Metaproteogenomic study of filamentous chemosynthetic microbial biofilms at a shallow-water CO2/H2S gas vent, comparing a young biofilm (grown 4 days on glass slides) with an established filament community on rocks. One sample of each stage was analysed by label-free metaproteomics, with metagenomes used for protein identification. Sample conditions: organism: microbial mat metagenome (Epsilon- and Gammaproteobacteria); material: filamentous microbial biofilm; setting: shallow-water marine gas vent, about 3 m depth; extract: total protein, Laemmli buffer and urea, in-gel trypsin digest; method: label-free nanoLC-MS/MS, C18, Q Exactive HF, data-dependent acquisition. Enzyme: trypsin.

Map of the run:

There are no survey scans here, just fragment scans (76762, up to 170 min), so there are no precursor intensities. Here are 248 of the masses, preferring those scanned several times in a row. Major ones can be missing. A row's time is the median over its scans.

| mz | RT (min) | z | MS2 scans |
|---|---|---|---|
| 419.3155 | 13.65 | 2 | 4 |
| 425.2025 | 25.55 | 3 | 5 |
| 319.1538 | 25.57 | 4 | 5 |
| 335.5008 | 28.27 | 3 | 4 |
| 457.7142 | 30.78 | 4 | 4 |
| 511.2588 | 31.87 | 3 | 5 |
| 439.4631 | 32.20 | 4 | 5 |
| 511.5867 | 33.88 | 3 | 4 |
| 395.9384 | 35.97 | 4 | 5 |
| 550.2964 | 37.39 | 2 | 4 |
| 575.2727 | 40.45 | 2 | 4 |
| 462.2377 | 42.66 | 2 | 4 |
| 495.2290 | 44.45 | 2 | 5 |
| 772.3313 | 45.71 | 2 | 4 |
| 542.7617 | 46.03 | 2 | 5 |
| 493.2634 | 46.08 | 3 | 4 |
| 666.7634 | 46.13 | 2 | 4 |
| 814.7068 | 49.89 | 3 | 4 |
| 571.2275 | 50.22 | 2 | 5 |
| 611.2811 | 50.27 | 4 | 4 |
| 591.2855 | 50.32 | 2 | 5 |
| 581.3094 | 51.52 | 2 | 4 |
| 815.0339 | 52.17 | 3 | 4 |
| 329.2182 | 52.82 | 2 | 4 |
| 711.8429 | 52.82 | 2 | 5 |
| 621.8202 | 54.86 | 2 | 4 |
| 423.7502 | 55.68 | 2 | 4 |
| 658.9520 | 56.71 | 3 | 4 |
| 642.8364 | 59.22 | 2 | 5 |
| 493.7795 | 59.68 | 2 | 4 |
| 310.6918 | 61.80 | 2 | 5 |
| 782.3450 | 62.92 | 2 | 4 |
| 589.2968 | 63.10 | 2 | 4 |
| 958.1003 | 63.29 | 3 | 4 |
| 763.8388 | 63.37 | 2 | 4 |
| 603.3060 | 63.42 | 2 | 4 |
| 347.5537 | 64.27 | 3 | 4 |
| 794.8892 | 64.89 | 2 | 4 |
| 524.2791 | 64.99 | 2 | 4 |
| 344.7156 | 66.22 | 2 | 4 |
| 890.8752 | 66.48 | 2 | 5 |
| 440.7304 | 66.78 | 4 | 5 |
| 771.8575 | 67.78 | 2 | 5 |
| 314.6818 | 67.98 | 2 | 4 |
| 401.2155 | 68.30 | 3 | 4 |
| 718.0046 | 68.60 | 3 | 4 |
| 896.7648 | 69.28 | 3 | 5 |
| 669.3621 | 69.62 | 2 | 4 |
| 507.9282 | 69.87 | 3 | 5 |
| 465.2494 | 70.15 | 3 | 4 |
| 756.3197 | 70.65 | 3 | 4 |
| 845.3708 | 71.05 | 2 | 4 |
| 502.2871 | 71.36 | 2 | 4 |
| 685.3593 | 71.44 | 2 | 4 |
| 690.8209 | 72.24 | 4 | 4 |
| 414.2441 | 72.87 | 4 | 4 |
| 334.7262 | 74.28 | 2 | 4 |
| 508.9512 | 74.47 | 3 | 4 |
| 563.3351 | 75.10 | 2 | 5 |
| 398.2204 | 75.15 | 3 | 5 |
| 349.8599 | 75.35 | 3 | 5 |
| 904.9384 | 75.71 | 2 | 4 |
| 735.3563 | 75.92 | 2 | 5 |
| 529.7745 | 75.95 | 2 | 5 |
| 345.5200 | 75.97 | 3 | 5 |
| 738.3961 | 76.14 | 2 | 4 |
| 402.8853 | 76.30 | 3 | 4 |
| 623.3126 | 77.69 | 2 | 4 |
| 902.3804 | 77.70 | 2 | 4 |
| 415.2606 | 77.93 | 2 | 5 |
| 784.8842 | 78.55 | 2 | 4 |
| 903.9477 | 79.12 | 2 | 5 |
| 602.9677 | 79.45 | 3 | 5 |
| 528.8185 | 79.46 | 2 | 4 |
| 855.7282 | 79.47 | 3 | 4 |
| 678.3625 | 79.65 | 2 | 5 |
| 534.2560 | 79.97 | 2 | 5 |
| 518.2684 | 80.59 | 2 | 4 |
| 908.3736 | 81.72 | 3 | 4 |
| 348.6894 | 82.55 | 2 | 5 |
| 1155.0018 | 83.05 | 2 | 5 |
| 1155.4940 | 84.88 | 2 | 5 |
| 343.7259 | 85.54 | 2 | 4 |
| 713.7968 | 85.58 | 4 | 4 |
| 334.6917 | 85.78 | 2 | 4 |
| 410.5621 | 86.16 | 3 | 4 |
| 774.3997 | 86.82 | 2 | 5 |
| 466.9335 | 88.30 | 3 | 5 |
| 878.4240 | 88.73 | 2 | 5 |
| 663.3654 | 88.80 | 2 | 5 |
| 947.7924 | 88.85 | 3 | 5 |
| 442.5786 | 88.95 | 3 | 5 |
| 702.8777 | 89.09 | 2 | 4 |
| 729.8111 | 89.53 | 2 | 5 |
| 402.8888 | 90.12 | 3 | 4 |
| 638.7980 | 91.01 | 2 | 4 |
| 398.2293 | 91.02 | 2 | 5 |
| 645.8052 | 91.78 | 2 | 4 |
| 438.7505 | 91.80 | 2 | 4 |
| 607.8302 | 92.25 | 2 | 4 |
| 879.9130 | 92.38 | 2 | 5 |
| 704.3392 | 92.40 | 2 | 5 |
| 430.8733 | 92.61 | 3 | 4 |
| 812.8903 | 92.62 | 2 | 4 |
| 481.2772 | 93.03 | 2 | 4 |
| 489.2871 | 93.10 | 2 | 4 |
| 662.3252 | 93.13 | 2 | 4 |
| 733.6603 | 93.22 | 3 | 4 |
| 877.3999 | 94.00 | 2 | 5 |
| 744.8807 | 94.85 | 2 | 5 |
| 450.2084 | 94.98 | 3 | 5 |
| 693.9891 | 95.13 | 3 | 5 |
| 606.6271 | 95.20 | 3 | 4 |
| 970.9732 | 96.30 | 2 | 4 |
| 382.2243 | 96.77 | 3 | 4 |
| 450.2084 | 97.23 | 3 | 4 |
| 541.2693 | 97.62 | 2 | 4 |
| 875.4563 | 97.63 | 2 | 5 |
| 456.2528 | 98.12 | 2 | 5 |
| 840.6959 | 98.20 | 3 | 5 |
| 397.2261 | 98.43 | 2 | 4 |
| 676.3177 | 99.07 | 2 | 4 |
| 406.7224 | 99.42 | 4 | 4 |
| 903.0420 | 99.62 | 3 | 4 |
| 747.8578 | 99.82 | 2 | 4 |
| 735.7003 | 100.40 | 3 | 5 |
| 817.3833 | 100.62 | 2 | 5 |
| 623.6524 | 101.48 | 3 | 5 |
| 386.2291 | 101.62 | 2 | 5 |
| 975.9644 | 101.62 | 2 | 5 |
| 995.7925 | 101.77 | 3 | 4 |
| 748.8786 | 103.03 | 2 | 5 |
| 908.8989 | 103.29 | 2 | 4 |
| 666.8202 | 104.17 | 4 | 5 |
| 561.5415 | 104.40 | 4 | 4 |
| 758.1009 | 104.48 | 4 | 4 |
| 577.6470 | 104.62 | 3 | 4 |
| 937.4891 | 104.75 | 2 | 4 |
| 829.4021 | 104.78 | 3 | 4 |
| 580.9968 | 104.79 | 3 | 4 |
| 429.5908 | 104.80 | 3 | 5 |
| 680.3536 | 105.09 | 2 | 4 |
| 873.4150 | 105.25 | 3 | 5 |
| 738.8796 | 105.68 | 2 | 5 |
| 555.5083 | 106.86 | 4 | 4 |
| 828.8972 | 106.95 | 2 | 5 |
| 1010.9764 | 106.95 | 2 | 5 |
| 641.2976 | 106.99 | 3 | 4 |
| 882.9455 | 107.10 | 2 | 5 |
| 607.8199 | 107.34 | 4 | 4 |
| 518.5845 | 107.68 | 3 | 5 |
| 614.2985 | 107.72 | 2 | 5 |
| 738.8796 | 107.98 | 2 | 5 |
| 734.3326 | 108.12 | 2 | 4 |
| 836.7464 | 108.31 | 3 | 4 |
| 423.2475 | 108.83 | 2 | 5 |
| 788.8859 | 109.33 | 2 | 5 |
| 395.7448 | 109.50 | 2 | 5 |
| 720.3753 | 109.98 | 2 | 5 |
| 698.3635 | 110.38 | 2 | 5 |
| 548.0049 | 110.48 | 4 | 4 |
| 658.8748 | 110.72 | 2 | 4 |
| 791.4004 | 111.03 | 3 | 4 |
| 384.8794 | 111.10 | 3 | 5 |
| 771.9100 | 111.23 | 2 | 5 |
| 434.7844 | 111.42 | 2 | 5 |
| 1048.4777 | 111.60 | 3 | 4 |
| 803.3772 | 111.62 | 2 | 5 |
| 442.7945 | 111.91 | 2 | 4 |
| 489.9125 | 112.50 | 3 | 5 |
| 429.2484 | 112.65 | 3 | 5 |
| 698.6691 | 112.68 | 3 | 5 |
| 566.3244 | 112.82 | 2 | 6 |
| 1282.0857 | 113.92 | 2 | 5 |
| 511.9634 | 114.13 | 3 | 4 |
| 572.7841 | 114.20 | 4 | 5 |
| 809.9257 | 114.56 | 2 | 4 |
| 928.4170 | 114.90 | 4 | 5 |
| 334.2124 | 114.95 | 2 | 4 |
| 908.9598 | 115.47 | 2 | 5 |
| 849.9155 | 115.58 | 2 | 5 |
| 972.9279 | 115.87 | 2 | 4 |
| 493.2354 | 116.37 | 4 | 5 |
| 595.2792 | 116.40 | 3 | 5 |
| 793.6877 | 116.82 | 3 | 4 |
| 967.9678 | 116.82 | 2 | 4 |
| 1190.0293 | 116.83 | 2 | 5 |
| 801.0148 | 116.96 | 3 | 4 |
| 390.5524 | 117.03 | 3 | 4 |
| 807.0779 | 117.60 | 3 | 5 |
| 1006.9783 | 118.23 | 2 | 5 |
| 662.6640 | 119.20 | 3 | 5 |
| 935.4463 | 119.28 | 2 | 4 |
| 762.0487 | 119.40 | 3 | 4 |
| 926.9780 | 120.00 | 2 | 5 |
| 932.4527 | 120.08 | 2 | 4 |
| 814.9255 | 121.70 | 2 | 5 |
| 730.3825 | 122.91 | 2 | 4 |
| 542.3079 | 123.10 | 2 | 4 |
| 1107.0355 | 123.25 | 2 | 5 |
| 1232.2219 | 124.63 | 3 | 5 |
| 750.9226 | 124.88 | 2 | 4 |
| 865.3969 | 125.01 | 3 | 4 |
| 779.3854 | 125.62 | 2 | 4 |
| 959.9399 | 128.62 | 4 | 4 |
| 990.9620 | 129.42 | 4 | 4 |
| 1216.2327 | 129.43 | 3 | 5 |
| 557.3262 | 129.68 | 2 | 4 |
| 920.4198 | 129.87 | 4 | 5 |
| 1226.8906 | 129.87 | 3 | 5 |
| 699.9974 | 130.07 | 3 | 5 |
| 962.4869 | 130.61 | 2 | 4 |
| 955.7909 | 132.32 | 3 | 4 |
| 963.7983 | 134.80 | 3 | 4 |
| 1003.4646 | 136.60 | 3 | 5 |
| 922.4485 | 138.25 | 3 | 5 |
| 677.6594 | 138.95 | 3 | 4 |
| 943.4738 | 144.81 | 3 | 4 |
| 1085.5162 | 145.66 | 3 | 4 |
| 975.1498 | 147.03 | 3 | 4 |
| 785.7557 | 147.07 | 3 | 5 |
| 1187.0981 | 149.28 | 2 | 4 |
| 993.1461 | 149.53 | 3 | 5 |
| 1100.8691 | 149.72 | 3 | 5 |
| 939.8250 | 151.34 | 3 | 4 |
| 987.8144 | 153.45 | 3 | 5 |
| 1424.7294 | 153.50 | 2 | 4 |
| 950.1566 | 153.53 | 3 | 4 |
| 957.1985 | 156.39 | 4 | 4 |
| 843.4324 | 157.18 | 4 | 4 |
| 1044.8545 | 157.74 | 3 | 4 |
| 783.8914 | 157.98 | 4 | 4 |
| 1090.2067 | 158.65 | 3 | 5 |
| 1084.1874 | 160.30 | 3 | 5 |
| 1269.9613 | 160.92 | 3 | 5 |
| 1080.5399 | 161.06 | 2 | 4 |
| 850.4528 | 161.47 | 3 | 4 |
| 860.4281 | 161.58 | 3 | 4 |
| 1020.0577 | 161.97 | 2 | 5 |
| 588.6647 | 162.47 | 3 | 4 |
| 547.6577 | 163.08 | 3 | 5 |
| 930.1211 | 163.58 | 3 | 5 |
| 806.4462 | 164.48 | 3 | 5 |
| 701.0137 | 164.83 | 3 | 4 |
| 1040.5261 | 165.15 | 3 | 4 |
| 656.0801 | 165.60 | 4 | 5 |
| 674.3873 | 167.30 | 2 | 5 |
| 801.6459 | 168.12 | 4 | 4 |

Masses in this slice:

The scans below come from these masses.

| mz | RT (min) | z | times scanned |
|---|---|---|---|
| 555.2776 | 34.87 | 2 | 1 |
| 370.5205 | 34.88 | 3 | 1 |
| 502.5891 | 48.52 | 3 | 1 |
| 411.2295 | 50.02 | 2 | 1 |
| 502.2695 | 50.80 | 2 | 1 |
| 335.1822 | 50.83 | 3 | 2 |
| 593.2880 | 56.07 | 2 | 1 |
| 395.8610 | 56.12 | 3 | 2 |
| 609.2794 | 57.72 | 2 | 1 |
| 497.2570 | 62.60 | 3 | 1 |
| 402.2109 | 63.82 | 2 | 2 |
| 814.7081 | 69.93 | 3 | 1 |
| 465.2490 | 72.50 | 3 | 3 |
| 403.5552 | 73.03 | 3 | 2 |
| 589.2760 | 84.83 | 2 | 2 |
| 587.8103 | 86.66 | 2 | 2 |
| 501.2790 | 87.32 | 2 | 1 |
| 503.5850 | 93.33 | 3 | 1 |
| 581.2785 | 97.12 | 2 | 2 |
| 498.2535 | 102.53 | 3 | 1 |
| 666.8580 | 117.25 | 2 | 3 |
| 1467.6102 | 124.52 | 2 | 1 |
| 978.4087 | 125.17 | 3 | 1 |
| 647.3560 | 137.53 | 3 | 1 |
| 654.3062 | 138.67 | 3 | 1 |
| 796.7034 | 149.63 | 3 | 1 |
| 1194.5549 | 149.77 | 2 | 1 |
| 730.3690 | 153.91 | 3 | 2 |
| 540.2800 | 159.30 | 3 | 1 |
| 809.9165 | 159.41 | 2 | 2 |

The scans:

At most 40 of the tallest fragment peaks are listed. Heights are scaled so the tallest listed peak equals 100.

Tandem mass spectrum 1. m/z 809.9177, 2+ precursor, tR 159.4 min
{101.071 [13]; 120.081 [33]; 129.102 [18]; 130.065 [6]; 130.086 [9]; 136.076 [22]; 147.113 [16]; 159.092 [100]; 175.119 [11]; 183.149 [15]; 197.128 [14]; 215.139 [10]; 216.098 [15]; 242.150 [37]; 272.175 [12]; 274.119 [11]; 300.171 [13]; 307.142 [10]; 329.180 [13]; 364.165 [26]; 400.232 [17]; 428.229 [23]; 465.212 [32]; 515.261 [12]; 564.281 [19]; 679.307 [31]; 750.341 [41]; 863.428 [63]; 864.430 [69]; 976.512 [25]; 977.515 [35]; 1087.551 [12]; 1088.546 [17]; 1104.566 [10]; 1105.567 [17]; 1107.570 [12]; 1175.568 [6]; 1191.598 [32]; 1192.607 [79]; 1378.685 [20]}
Candidates:
  GALWSQILADVTGC(cam)K	0.99
Peak annotations: 101.07 [a2], 129.10 [y1-H2O], 130.09 [y1-NH3], 147.11 [y1], 159.09 [W immonium], 216.10 [internal SQ], 242.15 [b3], 272.18 [internal LW-CO], 274.12 [internal WS], 300.17 [internal LW], 307.14 [y2], 329.18 [internal SQI], 364.17 [y3], 400.23 [a4], 428.23 [b4], 465.21 [y4], 515.26 [b5], 564.28 [y5], 679.31 [y6], 750.34 [y7], 863.43 [y8], 864.43 [y8 isotope], 976.51 [y9], 1087.55 [y10-NH3], 1104.57 [y10], 1191.60 [y11]

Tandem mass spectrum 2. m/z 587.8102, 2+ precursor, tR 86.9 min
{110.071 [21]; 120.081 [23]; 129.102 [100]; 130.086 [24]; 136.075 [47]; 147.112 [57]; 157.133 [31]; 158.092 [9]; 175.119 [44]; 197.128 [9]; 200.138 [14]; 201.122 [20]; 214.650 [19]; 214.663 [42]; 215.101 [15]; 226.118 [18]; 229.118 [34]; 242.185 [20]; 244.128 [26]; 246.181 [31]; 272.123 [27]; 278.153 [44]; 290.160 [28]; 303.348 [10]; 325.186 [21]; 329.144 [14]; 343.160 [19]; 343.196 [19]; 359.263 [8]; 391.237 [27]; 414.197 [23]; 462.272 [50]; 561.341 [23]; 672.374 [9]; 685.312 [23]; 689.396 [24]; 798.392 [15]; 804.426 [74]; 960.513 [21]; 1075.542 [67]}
Candidates:
  VN(deam)GVDQVALMK	0.99
Peak annotations: 129.10 [y1-H2O], 130.09 [y1-NH3], 147.11 [y1], 215.10 [b2], 244.13 [a3], 272.12 [b3], 278.15 [y2], 343.16 [internal VDQ], 391.24 [y3], 414.20 [internal DQVA], 462.27 [y4], 561.34 [y5], 672.37 [y6-NH3], 689.40 [y6], 804.43 [y7], 960.51 [y9], 1075.54 [y10]

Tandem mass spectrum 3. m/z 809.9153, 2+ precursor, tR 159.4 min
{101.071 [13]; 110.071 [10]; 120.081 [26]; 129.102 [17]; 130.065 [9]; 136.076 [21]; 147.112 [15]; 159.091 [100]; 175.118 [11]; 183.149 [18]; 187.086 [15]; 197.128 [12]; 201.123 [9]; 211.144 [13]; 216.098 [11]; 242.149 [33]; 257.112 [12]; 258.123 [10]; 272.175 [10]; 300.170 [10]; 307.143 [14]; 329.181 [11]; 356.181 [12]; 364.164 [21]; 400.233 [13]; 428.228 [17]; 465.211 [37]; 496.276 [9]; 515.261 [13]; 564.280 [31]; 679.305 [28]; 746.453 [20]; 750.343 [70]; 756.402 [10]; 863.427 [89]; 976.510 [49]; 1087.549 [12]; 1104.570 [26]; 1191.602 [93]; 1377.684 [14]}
The same precursor as scan 1 and at about the same time. Recurring here: scan 1's y4, y5, y6, y7, y8, y9, y10 and y11.
Candidates:
  GALWSQILADVTGC(cam)K	0.99
Peak annotations: 101.07 [a2], 129.10 [y1-H2O], 147.11 [y1], 159.09 [W immonium], 201.12 [internal VT], 216.10 [internal SQ], 242.15 [b3], 272.18 [internal LW-CO], 300.17 [internal LW], 307.14 [y2], 329.18 [internal SQI], 364.16 [y3], 400.23 [a4], 428.23 [b4], 465.21 [y4], 515.26 [b5], 564.28 [y5], 679.31 [y6], 750.34 [y7], 756.40 [b7], 863.43 [y8], 976.51 [y9], 1087.55 [y10-NH3], 1104.57 [y10], 1191.60 [y11], 1377.68 [y12]

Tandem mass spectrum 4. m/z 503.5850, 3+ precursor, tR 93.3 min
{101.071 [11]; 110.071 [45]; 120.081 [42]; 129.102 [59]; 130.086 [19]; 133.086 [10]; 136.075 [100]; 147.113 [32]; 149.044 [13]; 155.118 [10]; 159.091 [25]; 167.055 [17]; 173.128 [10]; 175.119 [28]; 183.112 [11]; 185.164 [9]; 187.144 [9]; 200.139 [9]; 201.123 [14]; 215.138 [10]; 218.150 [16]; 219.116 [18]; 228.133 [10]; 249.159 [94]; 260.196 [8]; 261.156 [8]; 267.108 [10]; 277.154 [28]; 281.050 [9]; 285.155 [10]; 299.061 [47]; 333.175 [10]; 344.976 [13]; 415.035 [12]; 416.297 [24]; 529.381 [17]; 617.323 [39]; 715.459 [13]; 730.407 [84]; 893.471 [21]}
Candidates:
  M(ox)VDTSDEWILKR	0.90
Peak annotations: 159.09 [W immonium], 175.12 [y1], 183.11 [b2-CH4SO], 200.14 [y3-NH3(2+)], 219.12 [a2], 416.30 [y3], 529.38 [y4], 715.46 [y5]

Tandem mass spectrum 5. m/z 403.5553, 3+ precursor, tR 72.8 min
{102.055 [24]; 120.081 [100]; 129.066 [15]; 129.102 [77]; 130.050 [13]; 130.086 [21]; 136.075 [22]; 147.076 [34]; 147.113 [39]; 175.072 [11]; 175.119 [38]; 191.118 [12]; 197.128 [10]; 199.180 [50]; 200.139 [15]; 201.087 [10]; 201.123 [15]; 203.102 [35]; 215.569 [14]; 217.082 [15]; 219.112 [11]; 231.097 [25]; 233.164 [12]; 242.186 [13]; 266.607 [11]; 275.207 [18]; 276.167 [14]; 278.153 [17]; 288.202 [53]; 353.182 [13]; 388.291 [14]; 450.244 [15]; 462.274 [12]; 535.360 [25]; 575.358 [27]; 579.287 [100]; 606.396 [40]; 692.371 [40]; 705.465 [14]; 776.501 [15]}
Candidates:
  SSEEAVAFLKK	0.99
Peak annotations: 102.06 [E immonium], 120.08 [F immonium], 129.10 [y1-H2O], 130.09 [y1-NH3], 147.08 [a2], 147.11 [y1], 175.07 [b2], 275.21 [y2], 388.29 [y3], 535.36 [y4], 606.40 [y5], 705.47 [y6], 776.50 [y7]

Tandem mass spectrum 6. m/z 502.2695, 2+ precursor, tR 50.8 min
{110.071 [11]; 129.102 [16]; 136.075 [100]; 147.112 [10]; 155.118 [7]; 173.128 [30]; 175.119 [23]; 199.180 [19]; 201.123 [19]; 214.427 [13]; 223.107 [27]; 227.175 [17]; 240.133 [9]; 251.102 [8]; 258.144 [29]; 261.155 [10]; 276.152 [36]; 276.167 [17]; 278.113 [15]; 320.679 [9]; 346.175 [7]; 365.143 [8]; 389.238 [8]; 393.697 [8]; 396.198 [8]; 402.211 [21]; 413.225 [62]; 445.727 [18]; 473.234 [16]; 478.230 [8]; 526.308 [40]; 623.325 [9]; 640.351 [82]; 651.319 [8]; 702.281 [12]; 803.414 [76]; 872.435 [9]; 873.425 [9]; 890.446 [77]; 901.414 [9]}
Candidates:
  LSYNIHTR	0.99
Peak annotations: 110.07 [H immonium], 136.08 [Y immonium], 173.13 [a2], 175.12 [y1], 201.12 [b2], 223.11 [internal SY-CO], 251.10 [internal SY], 276.17 [y2], 278.11 [internal YN], 320.68 [y5(2+)], 346.18 [b3-H2O], 365.14 [internal SYN], 393.70 [y6-NH3(2+)], 396.20 [y3-NH3], 402.21 [y6(2+)], 413.23 [y3], 445.73 [y7(2+)], 478.23 [b4], 526.31 [y4], 623.33 [y5-NH3], 640.35 [y5], 803.41 [y6], 872.44 [y7-H2O], 873.43 [y7-NH3], 890.45 [y7]

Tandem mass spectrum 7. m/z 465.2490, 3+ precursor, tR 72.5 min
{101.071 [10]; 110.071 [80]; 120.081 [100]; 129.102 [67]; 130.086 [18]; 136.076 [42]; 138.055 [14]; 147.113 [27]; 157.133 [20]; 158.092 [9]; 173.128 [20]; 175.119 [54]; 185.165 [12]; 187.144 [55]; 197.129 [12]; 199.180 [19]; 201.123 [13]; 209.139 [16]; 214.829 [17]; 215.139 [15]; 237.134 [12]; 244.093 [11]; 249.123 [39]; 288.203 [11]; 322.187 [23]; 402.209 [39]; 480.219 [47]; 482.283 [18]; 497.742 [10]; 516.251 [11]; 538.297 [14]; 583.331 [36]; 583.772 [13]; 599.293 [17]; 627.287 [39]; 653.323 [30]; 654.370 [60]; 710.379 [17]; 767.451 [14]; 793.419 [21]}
Candidates:
  TLALHM(ox)ASTIYR isolated at M+1	0.60
  another sequence or form	0.40
Peak annotations: 110.07 [H immonium], 136.08 [Y immonium], 158.09 [y1-NH3], 175.12 [y1], 187.14 [a2], 197.13 [b2-H2O], 215.14 [b2], 322.19 [internal ALH], 497.74 [y8(2+)], 710.38 [y6], 793.42 [y7-CH4SO]

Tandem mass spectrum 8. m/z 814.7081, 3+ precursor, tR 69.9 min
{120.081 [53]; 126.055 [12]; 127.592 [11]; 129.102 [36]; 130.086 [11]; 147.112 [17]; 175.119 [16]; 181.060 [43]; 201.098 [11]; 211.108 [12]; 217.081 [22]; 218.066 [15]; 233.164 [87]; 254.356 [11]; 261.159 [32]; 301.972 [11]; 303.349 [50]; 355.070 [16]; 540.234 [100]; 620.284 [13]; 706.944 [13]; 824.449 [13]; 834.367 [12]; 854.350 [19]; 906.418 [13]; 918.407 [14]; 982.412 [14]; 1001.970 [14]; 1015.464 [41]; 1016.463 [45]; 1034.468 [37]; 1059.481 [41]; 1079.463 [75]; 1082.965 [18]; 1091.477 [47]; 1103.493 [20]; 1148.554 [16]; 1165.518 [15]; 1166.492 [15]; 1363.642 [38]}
Candidates:
  IFDTTLRDGEQSPGASM(ox)NTEEK	0.90
Peak annotations: 120.08 [F immonium], 129.10 [y1-H2O], 130.09 [y1-NH3], 147.11 [y1], 217.08 [internal DT], 233.16 [a2], 261.16 [b2], 540.23 [y10(2+)], 620.28 [y5], 854.35 [y7], 918.41 [y9-CH4SO], 982.41 [y9], 1015.46 [y10-CH4SO], 1016.46 [y10-CH4SO isotope], 1059.48 [y20-CH4SO(2+)], 1079.46 [y10], 1082.97 [y20-NH3(2+)], 1091.48 [y20(2+)], 1148.55 [b10], 1166.49 [y11], 1363.64 [b12]

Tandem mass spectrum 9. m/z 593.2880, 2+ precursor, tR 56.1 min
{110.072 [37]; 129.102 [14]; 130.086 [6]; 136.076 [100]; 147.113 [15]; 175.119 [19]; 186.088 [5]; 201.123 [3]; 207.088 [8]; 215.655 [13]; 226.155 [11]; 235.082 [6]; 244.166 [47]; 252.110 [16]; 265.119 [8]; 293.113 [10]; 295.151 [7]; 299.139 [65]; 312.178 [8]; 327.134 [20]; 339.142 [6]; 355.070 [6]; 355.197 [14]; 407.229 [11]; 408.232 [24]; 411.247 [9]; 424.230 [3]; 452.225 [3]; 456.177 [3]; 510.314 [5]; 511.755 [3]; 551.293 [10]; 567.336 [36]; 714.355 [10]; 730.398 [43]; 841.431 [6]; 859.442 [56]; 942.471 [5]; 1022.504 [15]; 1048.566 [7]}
Candidates:
  YYEYGVVHR	0.99
Peak annotations: 110.07 [H immonium], 136.08 [Y immonium], 175.12 [y1], 265.12 [internal YE-CO], 293.11 [internal YE], 295.15 [y2-NH3], 299.14 [a2], 312.18 [y2], 327.13 [b2], 411.25 [y3], 456.18 [b3], 510.31 [y4], 511.76 [y8(2+)], 567.34 [y5], 730.40 [y6], 841.43 [y7-H2O], 859.44 [y7], 1022.50 [y8]
Probable second peptide in the scan: HNSIVYVEPK, 2+, precursor 593.32. Ions: 147.11 [y1], 244.17 [y2], 252.11 [b2], 339.14 [b3], 452.23 [b4], 551.29 [b5], 714.36 [b6], 942.47 [b8], 1048.57 [y9]

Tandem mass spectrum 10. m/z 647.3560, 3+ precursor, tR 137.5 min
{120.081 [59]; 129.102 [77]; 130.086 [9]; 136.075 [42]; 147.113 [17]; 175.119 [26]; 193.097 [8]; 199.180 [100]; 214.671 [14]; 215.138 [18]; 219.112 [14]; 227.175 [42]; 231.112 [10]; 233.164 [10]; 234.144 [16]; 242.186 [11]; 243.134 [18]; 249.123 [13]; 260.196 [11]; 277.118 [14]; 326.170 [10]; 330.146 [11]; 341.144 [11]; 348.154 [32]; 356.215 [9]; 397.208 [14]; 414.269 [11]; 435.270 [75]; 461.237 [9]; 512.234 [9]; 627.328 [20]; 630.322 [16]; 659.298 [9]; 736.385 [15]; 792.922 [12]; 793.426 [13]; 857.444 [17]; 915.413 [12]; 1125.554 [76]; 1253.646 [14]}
Candidates:
  LLEFAIKPIQQFDYSK	0.99
Peak annotations: 120.08 [F immonium], 129.10 [y1-H2O], 130.09 [y1-NH3], 136.08 [Y immonium], 147.11 [y1], 199.18 [a2], 215.14 [internal LE-CO], 219.11 [internal FA], 227.18 [b2], 234.14 [y2], 242.19 [internal IK], 243.13 [internal LE], 249.12 [internal EF-CO], 277.12 [internal EF], 330.15 [internal EFA-H2O], 348.15 [internal EFA], 356.22 [b3], 397.21 [y3], 461.24 [internal LEFA], 512.23 [y4], 627.33 [y10(2+)], 659.30 [y5], 792.92 [y13(2+)], 793.43 [y13(2+) isotope], 857.44 [y14(2+)], 915.41 [y7], 1125.55 [y9], 1253.65 [y10]

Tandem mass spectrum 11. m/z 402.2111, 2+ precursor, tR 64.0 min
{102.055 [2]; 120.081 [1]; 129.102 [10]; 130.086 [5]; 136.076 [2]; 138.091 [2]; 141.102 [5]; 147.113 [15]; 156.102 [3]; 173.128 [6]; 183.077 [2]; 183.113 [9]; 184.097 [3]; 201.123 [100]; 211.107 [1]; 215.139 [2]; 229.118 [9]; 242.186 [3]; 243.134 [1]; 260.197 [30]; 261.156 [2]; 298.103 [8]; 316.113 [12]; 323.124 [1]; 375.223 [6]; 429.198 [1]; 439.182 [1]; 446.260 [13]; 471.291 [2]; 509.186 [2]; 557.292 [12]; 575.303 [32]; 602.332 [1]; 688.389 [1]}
Candidates:
  DLEADLK	0.95
Peak annotations: 102.06 [E immonium], 129.10 [y1-H2O], 130.09 [y1-NH3], 147.11 [y1], 201.12 [a2], 211.11 [b2-H2O], 215.14 [internal LE-CO], 229.12 [b2], 242.19 [y2-H2O], 243.13 [internal LE], 260.20 [y2], 298.10 [internal EAD-H2O], 316.11 [internal EAD], 375.22 [y3], 429.20 [b4], 446.26 [y4], 557.29 [y5-H2O], 575.30 [y5], 688.39 [y6]

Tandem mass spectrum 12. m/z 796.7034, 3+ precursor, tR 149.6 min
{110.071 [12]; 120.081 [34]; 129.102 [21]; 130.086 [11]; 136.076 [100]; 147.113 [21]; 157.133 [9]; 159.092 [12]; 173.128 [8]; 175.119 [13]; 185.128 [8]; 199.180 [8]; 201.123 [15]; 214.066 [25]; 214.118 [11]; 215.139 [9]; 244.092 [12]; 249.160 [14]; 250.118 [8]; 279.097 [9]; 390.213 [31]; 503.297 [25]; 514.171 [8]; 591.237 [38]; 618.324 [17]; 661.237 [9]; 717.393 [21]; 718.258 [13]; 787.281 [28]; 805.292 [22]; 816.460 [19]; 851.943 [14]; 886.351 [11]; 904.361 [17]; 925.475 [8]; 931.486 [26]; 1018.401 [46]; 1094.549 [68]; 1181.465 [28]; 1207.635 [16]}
Candidates:
  HC(cam)DTFGSVNYIYDVVDIGWK	0.99
Peak annotations: 110.07 [H immonium], 120.08 [F immonium], 129.10 [y1-H2O], 130.09 [y1-NH3], 136.08 [Y immonium], 147.11 [y1], 159.09 [W immonium], 214.12 [internal VN], 279.10 [internal YD], 390.21 [y3], 503.30 [y4], 514.17 [b4], 591.24 [b10(2+)], 618.32 [y5], 661.24 [b5], 717.39 [y6], 718.26 [b6], 787.28 [b7-H2O], 805.29 [b7], 816.46 [y7], 886.35 [b8-H2O], 904.36 [b8], 931.49 [y8], 1018.40 [b9], 1094.55 [y9], 1181.47 [b10], 1207.64 [y10]

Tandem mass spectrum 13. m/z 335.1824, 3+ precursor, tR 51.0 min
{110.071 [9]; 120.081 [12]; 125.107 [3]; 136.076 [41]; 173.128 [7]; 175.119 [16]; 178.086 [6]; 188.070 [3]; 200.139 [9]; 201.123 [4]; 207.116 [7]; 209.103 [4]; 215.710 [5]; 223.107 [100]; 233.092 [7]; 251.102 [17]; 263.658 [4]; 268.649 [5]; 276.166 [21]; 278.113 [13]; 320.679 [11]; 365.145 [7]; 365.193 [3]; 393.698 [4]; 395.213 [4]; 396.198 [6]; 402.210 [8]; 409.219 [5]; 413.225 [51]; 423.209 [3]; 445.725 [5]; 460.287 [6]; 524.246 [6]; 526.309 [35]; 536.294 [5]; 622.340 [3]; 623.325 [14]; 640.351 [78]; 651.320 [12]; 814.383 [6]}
Same neutral mass as scan 6, at another charge and at about the same time. Shared peaks include that scan's y1, y2, y3, y4, y5, y5(2+), y6(2+) and y7(2+).
Candidates:
  LSYNIHTR	0.99
Peak annotations: 110.07 [H immonium], 136.08 [Y immonium], 173.13 [a2], 175.12 [y1], 201.12 [b2], 207.12 [y3(2+)], 223.11 [internal SY-CO], 233.09 [internal SY-H2O], 251.10 [internal SY], 263.66 [y4(2+)], 276.17 [y2], 278.11 [internal YN], 320.68 [y5(2+)], 365.15 [internal SYN], 365.19 [internal NIH], 393.70 [y6-NH3(2+)], 395.21 [y3-H2O], 396.20 [y3-NH3], 402.21 [y6(2+)], 413.23 [y3], 445.73 [y7(2+)], 526.31 [y4], 622.34 [y5-H2O], 623.33 [y5-NH3], 640.35 [y5]

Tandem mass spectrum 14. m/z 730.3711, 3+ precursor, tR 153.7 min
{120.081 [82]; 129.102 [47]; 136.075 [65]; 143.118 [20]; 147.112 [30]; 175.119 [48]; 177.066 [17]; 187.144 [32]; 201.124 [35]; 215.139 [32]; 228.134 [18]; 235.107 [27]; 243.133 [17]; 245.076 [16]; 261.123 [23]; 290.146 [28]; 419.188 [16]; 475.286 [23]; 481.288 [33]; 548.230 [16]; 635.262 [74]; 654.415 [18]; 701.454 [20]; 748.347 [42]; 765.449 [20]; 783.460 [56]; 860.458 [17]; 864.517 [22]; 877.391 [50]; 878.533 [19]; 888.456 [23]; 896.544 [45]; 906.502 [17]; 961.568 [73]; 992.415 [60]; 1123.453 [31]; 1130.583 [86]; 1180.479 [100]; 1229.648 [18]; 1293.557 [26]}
Candidates:
  ELKDIIAILGMDELSEEDR	0.99
Peak annotations: 175.12 [y1], 201.12 [internal LS], 215.14 [a2], 243.13 [b2], 245.08 [internal DE], 290.15 [y2], 419.19 [y3], 548.23 [y4], 635.26 [y5], 748.35 [y6], 765.45 [b7-H2O], 783.46 [b7], 877.39 [y7], 878.53 [b8-H2O], 896.54 [b8], 992.42 [y8], 1123.45 [y9], 1180.48 [y10], 1293.56 [y11]

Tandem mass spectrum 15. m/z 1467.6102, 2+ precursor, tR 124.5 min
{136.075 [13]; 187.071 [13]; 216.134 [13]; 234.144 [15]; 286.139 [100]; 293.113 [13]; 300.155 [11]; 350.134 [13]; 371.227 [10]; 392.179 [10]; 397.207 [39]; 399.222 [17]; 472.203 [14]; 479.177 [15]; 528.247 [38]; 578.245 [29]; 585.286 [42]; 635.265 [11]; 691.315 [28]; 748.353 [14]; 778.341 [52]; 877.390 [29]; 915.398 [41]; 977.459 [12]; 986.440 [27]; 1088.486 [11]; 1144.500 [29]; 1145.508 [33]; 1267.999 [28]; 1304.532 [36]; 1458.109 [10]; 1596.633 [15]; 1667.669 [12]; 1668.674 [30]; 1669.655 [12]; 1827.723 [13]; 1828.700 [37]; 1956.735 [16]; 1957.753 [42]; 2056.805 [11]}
Candidates:
  SDVVGEYEVEC(cam)AEYC(cam)GTAHSYMYSK	0.90
Peak annotations: 136.08 [Y immonium], 187.07 [internal GE], 216.13 [y2-H2O], 234.14 [y2], 286.14 [internal VGE], 293.11 [internal EY], 350.13 [internal GEY], 392.18 [internal YEV], 397.21 [y3], 479.18 [internal GEYE], 528.25 [y4], 691.32 [y5], 778.34 [y6], 915.40 [y7], 986.44 [y8], 1144.50 [y10], 1145.51 [y10 isotope], 1304.53 [y11], 1596.63 [y13], 1667.67 [y14], 1827.72 [y15], 1956.74 [y16]

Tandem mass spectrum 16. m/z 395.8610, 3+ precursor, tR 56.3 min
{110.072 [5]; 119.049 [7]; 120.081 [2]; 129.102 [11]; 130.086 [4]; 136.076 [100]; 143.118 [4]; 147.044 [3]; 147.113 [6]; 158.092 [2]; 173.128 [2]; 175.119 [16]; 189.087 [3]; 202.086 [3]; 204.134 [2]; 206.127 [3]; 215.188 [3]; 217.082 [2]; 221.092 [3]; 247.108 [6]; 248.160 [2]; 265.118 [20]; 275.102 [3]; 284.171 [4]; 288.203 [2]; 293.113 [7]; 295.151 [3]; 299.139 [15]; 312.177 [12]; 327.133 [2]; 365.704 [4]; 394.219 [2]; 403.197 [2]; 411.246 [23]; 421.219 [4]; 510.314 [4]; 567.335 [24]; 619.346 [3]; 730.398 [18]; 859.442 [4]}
Same neutral mass as scan 9, at another charge and at about the same time. Shared peaks include that scan's b2, y1, y2, y3, y4, y5, y6 and y7.
Candidates:
  YYEYGVVHR	0.99
Peak annotations: 110.07 [H immonium], 136.08 [Y immonium], 158.09 [y1-NH3], 175.12 [y1], 206.13 [y3(2+)], 221.09 [internal YG], 265.12 [internal YE-CO], 275.10 [internal YE-H2O], 284.17 [y5(2+)], 293.11 [internal YE], 295.15 [y2-NH3], 299.14 [a2], 312.18 [y2], 327.13 [b2], 365.70 [y6(2+)], 394.22 [y3-NH3], 411.25 [y3], 421.22 [y7-H2O(2+)], 510.31 [y4], 567.34 [y5], 730.40 [y6], 859.44 [y7]

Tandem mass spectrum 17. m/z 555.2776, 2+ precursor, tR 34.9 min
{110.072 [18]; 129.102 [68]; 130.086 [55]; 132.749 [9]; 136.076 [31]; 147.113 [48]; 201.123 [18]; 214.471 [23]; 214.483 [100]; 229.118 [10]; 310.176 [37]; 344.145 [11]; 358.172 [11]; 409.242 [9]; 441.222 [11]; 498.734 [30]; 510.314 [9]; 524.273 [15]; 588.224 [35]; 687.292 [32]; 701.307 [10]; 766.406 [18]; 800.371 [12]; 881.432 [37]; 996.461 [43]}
Candidates:
  IDDNKDVYK	0.99
Peak annotations: 129.10 [y1-H2O], 130.09 [y1-NH3], 136.08 [Y immonium], 147.11 [y1], 201.12 [a2], 229.12 [b2], 310.18 [y2], 344.15 [b3], 358.17 [internal DNK], 409.24 [y3], 441.22 [y7(2+)], 498.73 [y8(2+)], 524.27 [y4], 701.31 [b6], 766.41 [y6], 800.37 [b7], 881.43 [y7], 996.46 [y8]

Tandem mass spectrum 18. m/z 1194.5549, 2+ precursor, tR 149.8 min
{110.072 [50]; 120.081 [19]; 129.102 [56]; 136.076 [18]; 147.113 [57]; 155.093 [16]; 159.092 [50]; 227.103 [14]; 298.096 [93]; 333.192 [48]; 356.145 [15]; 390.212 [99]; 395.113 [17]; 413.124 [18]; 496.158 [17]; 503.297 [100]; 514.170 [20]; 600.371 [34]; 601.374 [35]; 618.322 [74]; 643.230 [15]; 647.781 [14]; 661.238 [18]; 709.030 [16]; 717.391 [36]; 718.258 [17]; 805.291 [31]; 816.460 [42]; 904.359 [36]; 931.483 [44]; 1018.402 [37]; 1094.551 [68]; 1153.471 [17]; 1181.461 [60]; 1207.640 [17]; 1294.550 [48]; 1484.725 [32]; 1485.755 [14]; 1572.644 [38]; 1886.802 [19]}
The same neutral mass as scan 12, in a different charge state and at about the same time. Shared peaks include scan 12's y3, y4, y5, y6, y7, y8, y9 and y10.
Candidates:
  HC(cam)DTFGSVNYIYDVVDIGWK	0.99
Peak annotations: 110.07 [H immonium], 120.08 [F immonium], 129.10 [y1-H2O], 136.08 [Y immonium], 147.11 [y1], 159.09 [W immonium], 298.10 [b2], 333.19 [y2], 390.21 [y3], 395.11 [b3-H2O], 413.12 [b3], 496.16 [b4-H2O], 503.30 [y4], 514.17 [b4], 618.32 [y5], 643.23 [b5-H2O], 647.78 [b11(2+)], 661.24 [b5], 717.39 [y6], 718.26 [b6], 805.29 [b7], 816.46 [y7], 904.36 [b8], 931.48 [y8], 1018.40 [b9], 1094.55 [y9], 1153.47 [a10], 1181.46 [b10], 1207.64 [y10], 1294.55 [b11], 1572.64 [b13]

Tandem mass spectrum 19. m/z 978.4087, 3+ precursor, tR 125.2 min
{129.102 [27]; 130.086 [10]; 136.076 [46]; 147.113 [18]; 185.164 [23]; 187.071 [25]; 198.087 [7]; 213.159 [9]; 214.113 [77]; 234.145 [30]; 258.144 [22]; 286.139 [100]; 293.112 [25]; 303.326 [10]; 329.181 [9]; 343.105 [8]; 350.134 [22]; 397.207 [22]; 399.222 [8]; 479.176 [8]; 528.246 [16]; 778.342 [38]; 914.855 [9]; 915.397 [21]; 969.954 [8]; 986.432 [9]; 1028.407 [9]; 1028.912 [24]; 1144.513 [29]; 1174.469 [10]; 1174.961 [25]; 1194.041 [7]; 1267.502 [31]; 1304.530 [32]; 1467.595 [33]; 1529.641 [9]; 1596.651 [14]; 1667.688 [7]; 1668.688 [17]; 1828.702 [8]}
Candidates:
  SDVPGEYEVEC(cam)AEYC(cam)GTAHSYMYSK isolated at M+1	0.90
Peak annotations: 129.10 [y1-H2O], 130.09 [y1-NH3], 136.08 [Y immonium], 147.11 [y1], 187.07 [internal GE], 234.15 [y2], 293.11 [internal EY], 350.13 [internal GEY], 397.21 [y3], 479.18 [internal GEYE], 528.25 [y4], 778.34 [y6], 915.40 [y7], 986.43 [y8], 1028.41 [y17(2+)], 1028.91 [y17(2+) isotope], 1144.51 [y10], 1174.47 [y19(2+)], 1174.96 [y19(2+) isotope], 1267.50 [y21(2+)], 1304.53 [y11], 1467.60 [y12], 1596.65 [y13], 1667.69 [y14], 1668.69 [y14 isotope]

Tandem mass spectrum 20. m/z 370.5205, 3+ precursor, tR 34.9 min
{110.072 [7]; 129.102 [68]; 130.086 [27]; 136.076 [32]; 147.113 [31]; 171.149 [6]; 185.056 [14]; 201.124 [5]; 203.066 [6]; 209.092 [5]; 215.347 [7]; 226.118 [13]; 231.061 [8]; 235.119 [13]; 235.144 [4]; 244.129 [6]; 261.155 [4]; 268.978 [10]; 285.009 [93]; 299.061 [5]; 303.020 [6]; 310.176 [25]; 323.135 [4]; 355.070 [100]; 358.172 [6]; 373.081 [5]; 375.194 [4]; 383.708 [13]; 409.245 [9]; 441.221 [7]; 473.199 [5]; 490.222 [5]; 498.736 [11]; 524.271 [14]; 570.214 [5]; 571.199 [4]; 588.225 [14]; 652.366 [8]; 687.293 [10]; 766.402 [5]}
The same neutral mass as scan 17, in a different charge state and at about the same time. The peaks in common include scan 17's y1, y2, y3, y4, y6, y7(2+) and y8(2+).
Candidates:
  IDDNKDVYK	0.99
Peak annotations: 129.10 [y1-H2O], 130.09 [y1-NH3], 136.08 [Y immonium], 147.11 [y1], 201.12 [a2], 310.18 [y2], 358.17 [internal DNK], 375.19 [y6-NH3(2+)], 383.71 [y6(2+)], 409.25 [y3], 441.22 [y7(2+)], 473.20 [internal DDNK], 490.22 [y8-NH3(2+)], 498.74 [y8(2+)], 524.27 [y4], 652.37 [y5], 766.40 [y6]

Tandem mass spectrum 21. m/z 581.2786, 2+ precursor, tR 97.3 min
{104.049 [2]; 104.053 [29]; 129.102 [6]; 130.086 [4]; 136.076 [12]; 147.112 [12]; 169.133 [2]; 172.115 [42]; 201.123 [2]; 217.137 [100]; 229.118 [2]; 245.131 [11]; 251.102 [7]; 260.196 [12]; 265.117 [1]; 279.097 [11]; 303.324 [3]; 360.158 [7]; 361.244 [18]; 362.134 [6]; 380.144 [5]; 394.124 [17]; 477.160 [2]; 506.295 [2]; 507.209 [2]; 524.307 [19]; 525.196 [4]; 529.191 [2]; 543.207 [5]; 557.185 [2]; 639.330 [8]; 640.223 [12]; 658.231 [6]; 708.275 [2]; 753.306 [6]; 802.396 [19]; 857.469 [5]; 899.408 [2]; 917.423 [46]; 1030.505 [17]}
Candidates:
  MLDYDYTIK	0.99
Peak annotations: 104.05 [M immonium], 129.10 [y1-H2O], 130.09 [y1-NH3], 136.08 [Y immonium], 147.11 [y1], 201.12 [internal LD-CO], 217.14 [a2], 229.12 [internal LD], 245.13 [b2], 251.10 [internal DY-CO], 260.20 [y2], 265.12 [internal YT], 279.10 [internal DY], 360.16 [b3], 361.24 [y3], 362.13 [internal DYT-H2O], 380.14 [internal DYT], 394.12 [internal DYD], 506.30 [y4-H2O], 507.21 [internal LDYD], 524.31 [y4], 543.21 [internal YDYT], 557.19 [internal DYDY], 639.33 [y5], 802.40 [y6], 899.41 [y7-H2O], 917.42 [y7], 1030.51 [y8]

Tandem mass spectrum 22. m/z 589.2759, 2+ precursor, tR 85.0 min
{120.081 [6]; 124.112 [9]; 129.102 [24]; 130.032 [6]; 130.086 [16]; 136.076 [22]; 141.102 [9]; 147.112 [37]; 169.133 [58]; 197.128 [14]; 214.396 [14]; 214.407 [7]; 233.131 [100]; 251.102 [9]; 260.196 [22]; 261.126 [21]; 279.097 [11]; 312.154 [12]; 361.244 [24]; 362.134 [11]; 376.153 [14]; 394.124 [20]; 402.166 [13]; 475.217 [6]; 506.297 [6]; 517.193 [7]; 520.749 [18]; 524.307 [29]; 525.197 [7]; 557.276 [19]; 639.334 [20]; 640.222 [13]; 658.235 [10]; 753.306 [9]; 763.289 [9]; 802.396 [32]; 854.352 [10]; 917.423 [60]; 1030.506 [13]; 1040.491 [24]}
Relative to scan 21, this peptide measures about 15.99 Da heavier. Recurring here: that scan's y1, y2, y3, y4, y5, y6, y7 and y8. Shifted by that mass: scan 21's b2 to 261.13, b3 to 376.15.
Candidates:
  M(ox)LDYDYTIK	0.99
Peak annotations: 129.10 [y1-H2O], 130.09 [y1-NH3], 136.08 [Y immonium], 147.11 [y1], 197.13 [b2-CH4SO], 233.13 [a2], 251.10 [internal DY-CO], 260.20 [y2], 261.13 [b2], 279.10 [internal DY], 312.15 [b3-CH4SO], 361.24 [y3], 376.15 [b3], 394.12 [internal DYD], 475.22 [b4-CH4SO], 506.30 [y4-H2O], 524.31 [y4], 557.28 [p-CH4SO(2+)], 639.33 [y5], 753.31 [b6-CH4SO], 802.40 [y6], 854.35 [b7-CH4SO], 917.42 [y7], 1030.51 [y8]

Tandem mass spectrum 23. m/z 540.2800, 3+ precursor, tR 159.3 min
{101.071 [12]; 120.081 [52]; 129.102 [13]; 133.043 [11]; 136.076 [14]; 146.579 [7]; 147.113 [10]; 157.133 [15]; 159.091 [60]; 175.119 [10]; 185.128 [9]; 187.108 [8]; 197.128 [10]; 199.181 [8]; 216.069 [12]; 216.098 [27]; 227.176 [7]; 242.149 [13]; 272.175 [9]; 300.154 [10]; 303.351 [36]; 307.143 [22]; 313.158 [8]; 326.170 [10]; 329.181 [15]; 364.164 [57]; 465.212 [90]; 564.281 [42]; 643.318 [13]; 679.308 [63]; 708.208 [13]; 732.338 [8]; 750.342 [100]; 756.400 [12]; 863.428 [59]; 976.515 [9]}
Same neutral mass as scan 3, in a different charge state and at about the same time. Recurring here: that scan's y2, y3, y4, y5, y6, y7, y8 and y9.
Candidates:
  GALWSQILADVTGC(cam)K	0.99
Peak annotations: 101.07 [a2], 129.10 [y1-H2O], 133.04 [C(cam) immonium], 147.11 [y1], 157.13 [internal AL-CO], 159.09 [W immonium], 185.13 [internal AL], 199.18 [internal IL-CO], 216.10 [internal SQ], 227.18 [internal IL], 242.15 [b3], 300.15 [internal LAD], 307.14 [y2], 329.18 [internal SQI], 364.16 [y3], 465.21 [y4], 564.28 [y5], 643.32 [b6], 679.31 [y6], 732.34 [y7-H2O], 750.34 [y7], 756.40 [b7], 863.43 [y8], 976.52 [y9]

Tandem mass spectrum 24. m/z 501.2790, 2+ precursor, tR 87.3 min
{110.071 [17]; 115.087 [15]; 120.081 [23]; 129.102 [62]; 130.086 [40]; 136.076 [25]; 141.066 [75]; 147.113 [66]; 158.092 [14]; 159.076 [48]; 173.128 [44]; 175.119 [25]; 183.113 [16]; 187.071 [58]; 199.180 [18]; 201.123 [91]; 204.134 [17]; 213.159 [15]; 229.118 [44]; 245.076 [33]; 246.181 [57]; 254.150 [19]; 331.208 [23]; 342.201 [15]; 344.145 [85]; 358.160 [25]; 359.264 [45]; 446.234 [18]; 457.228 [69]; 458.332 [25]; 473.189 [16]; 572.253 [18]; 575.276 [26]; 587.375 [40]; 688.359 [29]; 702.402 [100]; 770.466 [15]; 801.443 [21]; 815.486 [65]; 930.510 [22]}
Candidates:
  ADLDEVIVK	0.99
Peak annotations: 129.10 [y1-H2O], 130.09 [y1-NH3], 147.11 [y1], 159.08 [a2], 187.07 [b2], 246.18 [y2], 342.20 [internal EVI], 344.15 [internal DLD], 358.16 [internal LDE], 359.26 [y3], 457.23 [internal LDEV], 458.33 [y4], 473.19 [internal DLDE], 587.38 [y5], 702.40 [y6], 815.49 [y7], 930.51 [y8]

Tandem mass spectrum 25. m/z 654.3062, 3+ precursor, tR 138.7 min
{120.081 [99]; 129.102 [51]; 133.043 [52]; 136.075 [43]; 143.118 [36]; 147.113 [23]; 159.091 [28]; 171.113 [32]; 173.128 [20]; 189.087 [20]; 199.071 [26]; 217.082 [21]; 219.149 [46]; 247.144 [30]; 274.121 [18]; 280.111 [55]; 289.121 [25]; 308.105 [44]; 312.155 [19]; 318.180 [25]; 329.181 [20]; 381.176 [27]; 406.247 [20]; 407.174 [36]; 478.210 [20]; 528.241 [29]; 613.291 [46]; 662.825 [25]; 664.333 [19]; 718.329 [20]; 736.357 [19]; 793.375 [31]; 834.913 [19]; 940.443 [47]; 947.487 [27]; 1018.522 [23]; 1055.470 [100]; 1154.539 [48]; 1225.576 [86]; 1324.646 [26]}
Candidates:
  ESLC(cam)FVAVDFEEEMKK	0.99
Peak annotations: 120.08 [F immonium], 129.10 [y1-H2O], 133.04 [C(cam) immonium], 143.12 [internal VA-CO], 147.11 [y1], 171.11 [internal VA], 189.09 [a2], 199.07 [b2-H2O], 217.08 [b2], 219.15 [internal FV-CO], 247.14 [internal FV], 274.12 [internal LC(cam)], 280.11 [internal C(cam)F-CO], 308.11 [internal C(cam)F], 312.16 [b3-H2O], 318.18 [internal FVA], 406.25 [y3], 407.17 [internal C(cam)FV], 478.21 [internal C(cam)FVA], 528.24 [y8(2+)], 613.29 [y10(2+)], 662.83 [y11(2+)], 664.33 [y5], 718.33 [b6-H2O], 736.36 [y12(2+)], 793.38 [y6], 940.44 [y7], 1055.47 [y8], 1154.54 [y9], 1225.58 [y10], 1324.65 [y11]

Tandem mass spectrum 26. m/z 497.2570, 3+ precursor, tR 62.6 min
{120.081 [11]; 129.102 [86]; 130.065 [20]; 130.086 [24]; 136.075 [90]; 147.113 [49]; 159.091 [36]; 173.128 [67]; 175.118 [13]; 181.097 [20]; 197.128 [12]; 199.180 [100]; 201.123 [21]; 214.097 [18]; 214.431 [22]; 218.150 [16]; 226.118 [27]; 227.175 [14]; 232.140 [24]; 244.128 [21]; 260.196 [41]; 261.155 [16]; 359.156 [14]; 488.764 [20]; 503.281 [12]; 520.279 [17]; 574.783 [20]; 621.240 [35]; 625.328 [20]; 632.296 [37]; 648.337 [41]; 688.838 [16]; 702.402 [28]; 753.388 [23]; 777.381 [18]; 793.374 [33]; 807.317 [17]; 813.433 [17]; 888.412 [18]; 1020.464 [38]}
Candidates:
  LIDKDQEGAMELK	0.99
Peak annotations: 129.10 [y1-H2O], 130.09 [y1-NH3], 147.11 [y1], 199.18 [a2], 227.18 [b2], 260.20 [y2], 359.16 [internal DKD], 520.28 [y4], 574.78 [y10(2+)], 632.30 [y11(2+)], 648.34 [y6], 688.84 [y12(2+)], 777.38 [y7], 888.41 [y8-NH3], 1020.46 [y9]

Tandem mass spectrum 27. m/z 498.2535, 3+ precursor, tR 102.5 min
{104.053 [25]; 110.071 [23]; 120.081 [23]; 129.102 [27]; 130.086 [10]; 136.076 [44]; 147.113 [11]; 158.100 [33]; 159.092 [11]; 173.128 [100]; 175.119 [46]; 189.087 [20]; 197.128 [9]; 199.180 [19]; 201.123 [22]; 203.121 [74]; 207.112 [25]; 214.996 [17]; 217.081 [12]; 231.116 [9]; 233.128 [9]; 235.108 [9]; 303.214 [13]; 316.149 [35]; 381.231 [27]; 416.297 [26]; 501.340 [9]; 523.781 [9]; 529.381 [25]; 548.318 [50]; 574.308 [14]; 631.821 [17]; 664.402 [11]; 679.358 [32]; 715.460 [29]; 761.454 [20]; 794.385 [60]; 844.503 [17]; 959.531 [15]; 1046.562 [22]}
Against scan 4, this peptide measures about 15.99 Da lighter. The peaks in common include scan 4's y1, y3, y4 and y5.
Candidates:
  MVDTSDEWILKR	0.99
Peak annotations: 104.05 [M immonium], 159.09 [W immonium], 175.12 [y1], 203.12 [a2], 231.12 [b2], 303.21 [y2], 316.15 [internal VDT], 416.30 [y3], 523.78 [y8(2+)], 529.38 [y4], 574.31 [y9(2+)], 631.82 [y10(2+)], 715.46 [y5], 844.50 [y6], 959.53 [y7], 1046.56 [y8]

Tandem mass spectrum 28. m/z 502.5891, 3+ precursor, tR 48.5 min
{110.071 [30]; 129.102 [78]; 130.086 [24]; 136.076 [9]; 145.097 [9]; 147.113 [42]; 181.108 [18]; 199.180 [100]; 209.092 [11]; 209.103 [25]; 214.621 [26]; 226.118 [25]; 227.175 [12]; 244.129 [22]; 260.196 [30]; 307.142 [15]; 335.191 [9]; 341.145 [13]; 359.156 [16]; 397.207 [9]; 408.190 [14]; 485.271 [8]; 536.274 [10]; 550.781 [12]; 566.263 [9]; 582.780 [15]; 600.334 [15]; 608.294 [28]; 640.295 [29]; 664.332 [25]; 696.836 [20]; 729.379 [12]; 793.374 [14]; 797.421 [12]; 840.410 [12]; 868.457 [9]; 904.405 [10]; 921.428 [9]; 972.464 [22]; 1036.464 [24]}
Against scan 26, this peptide measures about 16.00 Da heavier. The peaks in common include that scan's b2, y1 and y2. Moved by the same mass, divided by the ion's charge: that scan's y4 to 536.27, y6 to 664.33, y7 to 793.37, y9 to 1036.46, y10(2+) to 582.78.
Candidates:
  LIDKDQEGAM(ox)ELK	0.99
Peak annotations: 129.10 [y1-H2O], 130.09 [y1-NH3], 147.11 [y1], 199.18 [a2], 227.18 [b2], 244.13 [internal DK], 260.20 [y2], 359.16 [internal DKD], 536.27 [y4], 550.78 [y10-CH4SO(2+)], 582.78 [y10(2+)], 600.33 [y6-CH4SO], 608.29 [y11-CH4SO(2+)], 640.30 [y11(2+)], 664.33 [y6], 696.84 [y12(2+)], 729.38 [y7-CH4SO], 793.37 [y7], 904.41 [y8-NH3], 921.43 [y8], 972.46 [y9-CH4SO], 1036.46 [y9]

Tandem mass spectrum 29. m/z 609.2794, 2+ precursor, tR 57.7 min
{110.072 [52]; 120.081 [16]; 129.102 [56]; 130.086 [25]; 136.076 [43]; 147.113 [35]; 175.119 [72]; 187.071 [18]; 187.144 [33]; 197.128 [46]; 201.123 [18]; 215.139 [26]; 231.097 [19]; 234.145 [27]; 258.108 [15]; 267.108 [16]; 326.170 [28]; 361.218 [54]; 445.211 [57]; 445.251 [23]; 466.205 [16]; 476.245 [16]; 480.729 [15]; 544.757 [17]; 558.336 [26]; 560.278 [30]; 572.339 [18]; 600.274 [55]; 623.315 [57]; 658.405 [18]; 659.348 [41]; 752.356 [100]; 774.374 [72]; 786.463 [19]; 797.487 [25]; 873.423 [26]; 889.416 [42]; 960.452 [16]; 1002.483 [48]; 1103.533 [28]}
Candidates:
  EGAAHEFDSVR	0.99
Peak annotations: 110.07 [H immonium], 120.08 [F immonium], 175.12 [y1], 187.07 [b2], 258.11 [b3], 267.11 [internal HE], 361.22 [y3], 445.21 [y7(2+)], 466.21 [b5], 476.25 [y4], 480.73 [y8(2+)], 544.76 [y10(2+)], 600.27 [p-H2O(2+)], 623.32 [y5], 752.36 [y6], 889.42 [y7], 960.45 [y8]

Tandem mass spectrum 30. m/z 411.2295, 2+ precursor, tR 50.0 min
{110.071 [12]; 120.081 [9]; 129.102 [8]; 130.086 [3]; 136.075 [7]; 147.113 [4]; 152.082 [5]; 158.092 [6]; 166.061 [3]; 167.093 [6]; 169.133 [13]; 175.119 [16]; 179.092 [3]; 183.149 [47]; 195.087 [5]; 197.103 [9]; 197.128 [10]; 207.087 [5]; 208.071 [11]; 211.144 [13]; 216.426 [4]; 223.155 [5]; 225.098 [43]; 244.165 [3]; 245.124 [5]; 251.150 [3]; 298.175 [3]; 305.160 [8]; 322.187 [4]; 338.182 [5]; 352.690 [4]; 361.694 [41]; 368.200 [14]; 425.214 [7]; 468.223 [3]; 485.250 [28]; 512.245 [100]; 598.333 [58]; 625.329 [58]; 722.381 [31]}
Candidates:
  VPISYSR	0.85
  another sequence or form	0.15
Peak annotations: 136.08 [Y immonium], 158.09 [y1-NH3], 169.13 [a2], 175.12 [y1], 183.15 [internal PI-CO], 197.13 [b2], 211.14 [internal PI], 245.12 [y2-NH3], 298.18 [internal PIS], 352.69 [y6-H2O(2+)], 361.69 [y6(2+)], 425.21 [y3], 512.25 [y4], 625.33 [y5], 722.38 [y6]

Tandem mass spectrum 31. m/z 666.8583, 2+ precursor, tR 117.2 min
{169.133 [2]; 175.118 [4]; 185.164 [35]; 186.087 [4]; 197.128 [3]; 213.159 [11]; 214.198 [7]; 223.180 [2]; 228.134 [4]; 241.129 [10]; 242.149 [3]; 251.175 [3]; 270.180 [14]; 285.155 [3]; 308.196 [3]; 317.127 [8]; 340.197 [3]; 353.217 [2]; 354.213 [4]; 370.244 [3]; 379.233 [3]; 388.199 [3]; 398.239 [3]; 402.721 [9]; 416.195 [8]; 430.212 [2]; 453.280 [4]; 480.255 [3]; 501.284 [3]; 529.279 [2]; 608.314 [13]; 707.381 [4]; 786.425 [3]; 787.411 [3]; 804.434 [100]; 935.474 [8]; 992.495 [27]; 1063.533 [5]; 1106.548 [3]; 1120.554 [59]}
Candidates:
  VIGAGMPVGAFGTR	0.99
Peak annotations: 169.13 [internal PV-CO], 175.12 [y1], 185.16 [a2], 186.09 [internal GAG], 197.13 [internal PV], 213.16 [b2], 228.13 [internal VGA], 242.15 [internal IGA], 270.18 [b3], 317.13 [internal GAGM], 370.24 [a5], 398.24 [b5], 402.72 [y8(2+)], 480.26 [y4], 501.28 [a6], 529.28 [b6], 608.31 [y6], 707.38 [y7], 786.43 [y8-H2O], 787.41 [y8-NH3], 804.43 [y8], 935.47 [y9], 992.50 [y10], 1063.53 [y11], 1120.55 [y12]

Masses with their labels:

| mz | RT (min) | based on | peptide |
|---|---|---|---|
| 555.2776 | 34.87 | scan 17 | IDDNKDVYK |
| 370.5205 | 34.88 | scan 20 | IDDNKDVYK |
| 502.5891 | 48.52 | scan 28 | LIDKDQEGAM(ox)ELK |
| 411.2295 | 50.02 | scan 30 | VPISYSR |
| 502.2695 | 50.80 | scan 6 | LSYNIHTR |
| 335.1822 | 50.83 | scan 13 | LSYNIHTR |
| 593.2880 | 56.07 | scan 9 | YYEYGVVHR |
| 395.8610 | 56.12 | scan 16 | YYEYGVVHR |
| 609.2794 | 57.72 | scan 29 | EGAAHEFDSVR |
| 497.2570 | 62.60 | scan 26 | LIDKDQEGAMELK |
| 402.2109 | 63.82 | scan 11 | DLEADLK |
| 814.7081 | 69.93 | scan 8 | IFDTTLRDGEQSPGASM(ox)NTEEK |
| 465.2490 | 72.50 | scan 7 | TLALHM(ox)ASTIYR isolated at M+1 (uncertain) |
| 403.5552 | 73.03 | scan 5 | SSEEAVAFLKK |
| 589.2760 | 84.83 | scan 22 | M(ox)LDYDYTIK |
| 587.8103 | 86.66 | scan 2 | VN(deam)GVDQVALMK |
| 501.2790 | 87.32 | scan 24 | ADLDEVIVK |
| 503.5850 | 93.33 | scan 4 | M(ox)VDTSDEWILKR |
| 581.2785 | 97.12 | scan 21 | MLDYDYTIK |
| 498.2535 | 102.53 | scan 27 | MVDTSDEWILKR |
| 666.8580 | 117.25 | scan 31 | VIGAGMPVGAFGTR |
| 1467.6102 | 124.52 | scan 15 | SDVVGEYEVEC(cam)AEYC(cam)GTAHSYMYSK |
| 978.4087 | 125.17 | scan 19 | SDVPGEYEVEC(cam)AEYC(cam)GTAHSYMYSK isolated at M+1 |
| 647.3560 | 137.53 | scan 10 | LLEFAIKPIQQFDYSK |
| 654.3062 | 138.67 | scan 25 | ESLC(cam)FVAVDFEEEMKK |
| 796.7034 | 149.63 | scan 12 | HC(cam)DTFGSVNYIYDVVDIGWK |
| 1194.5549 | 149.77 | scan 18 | HC(cam)DTFGSVNYIYDVVDIGWK |
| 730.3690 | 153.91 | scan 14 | ELKDIIAILGMDELSEEDR |
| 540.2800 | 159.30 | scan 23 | GALWSQILADVTGC(cam)K |
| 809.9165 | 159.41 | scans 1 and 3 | GALWSQILADVTGC(cam)K |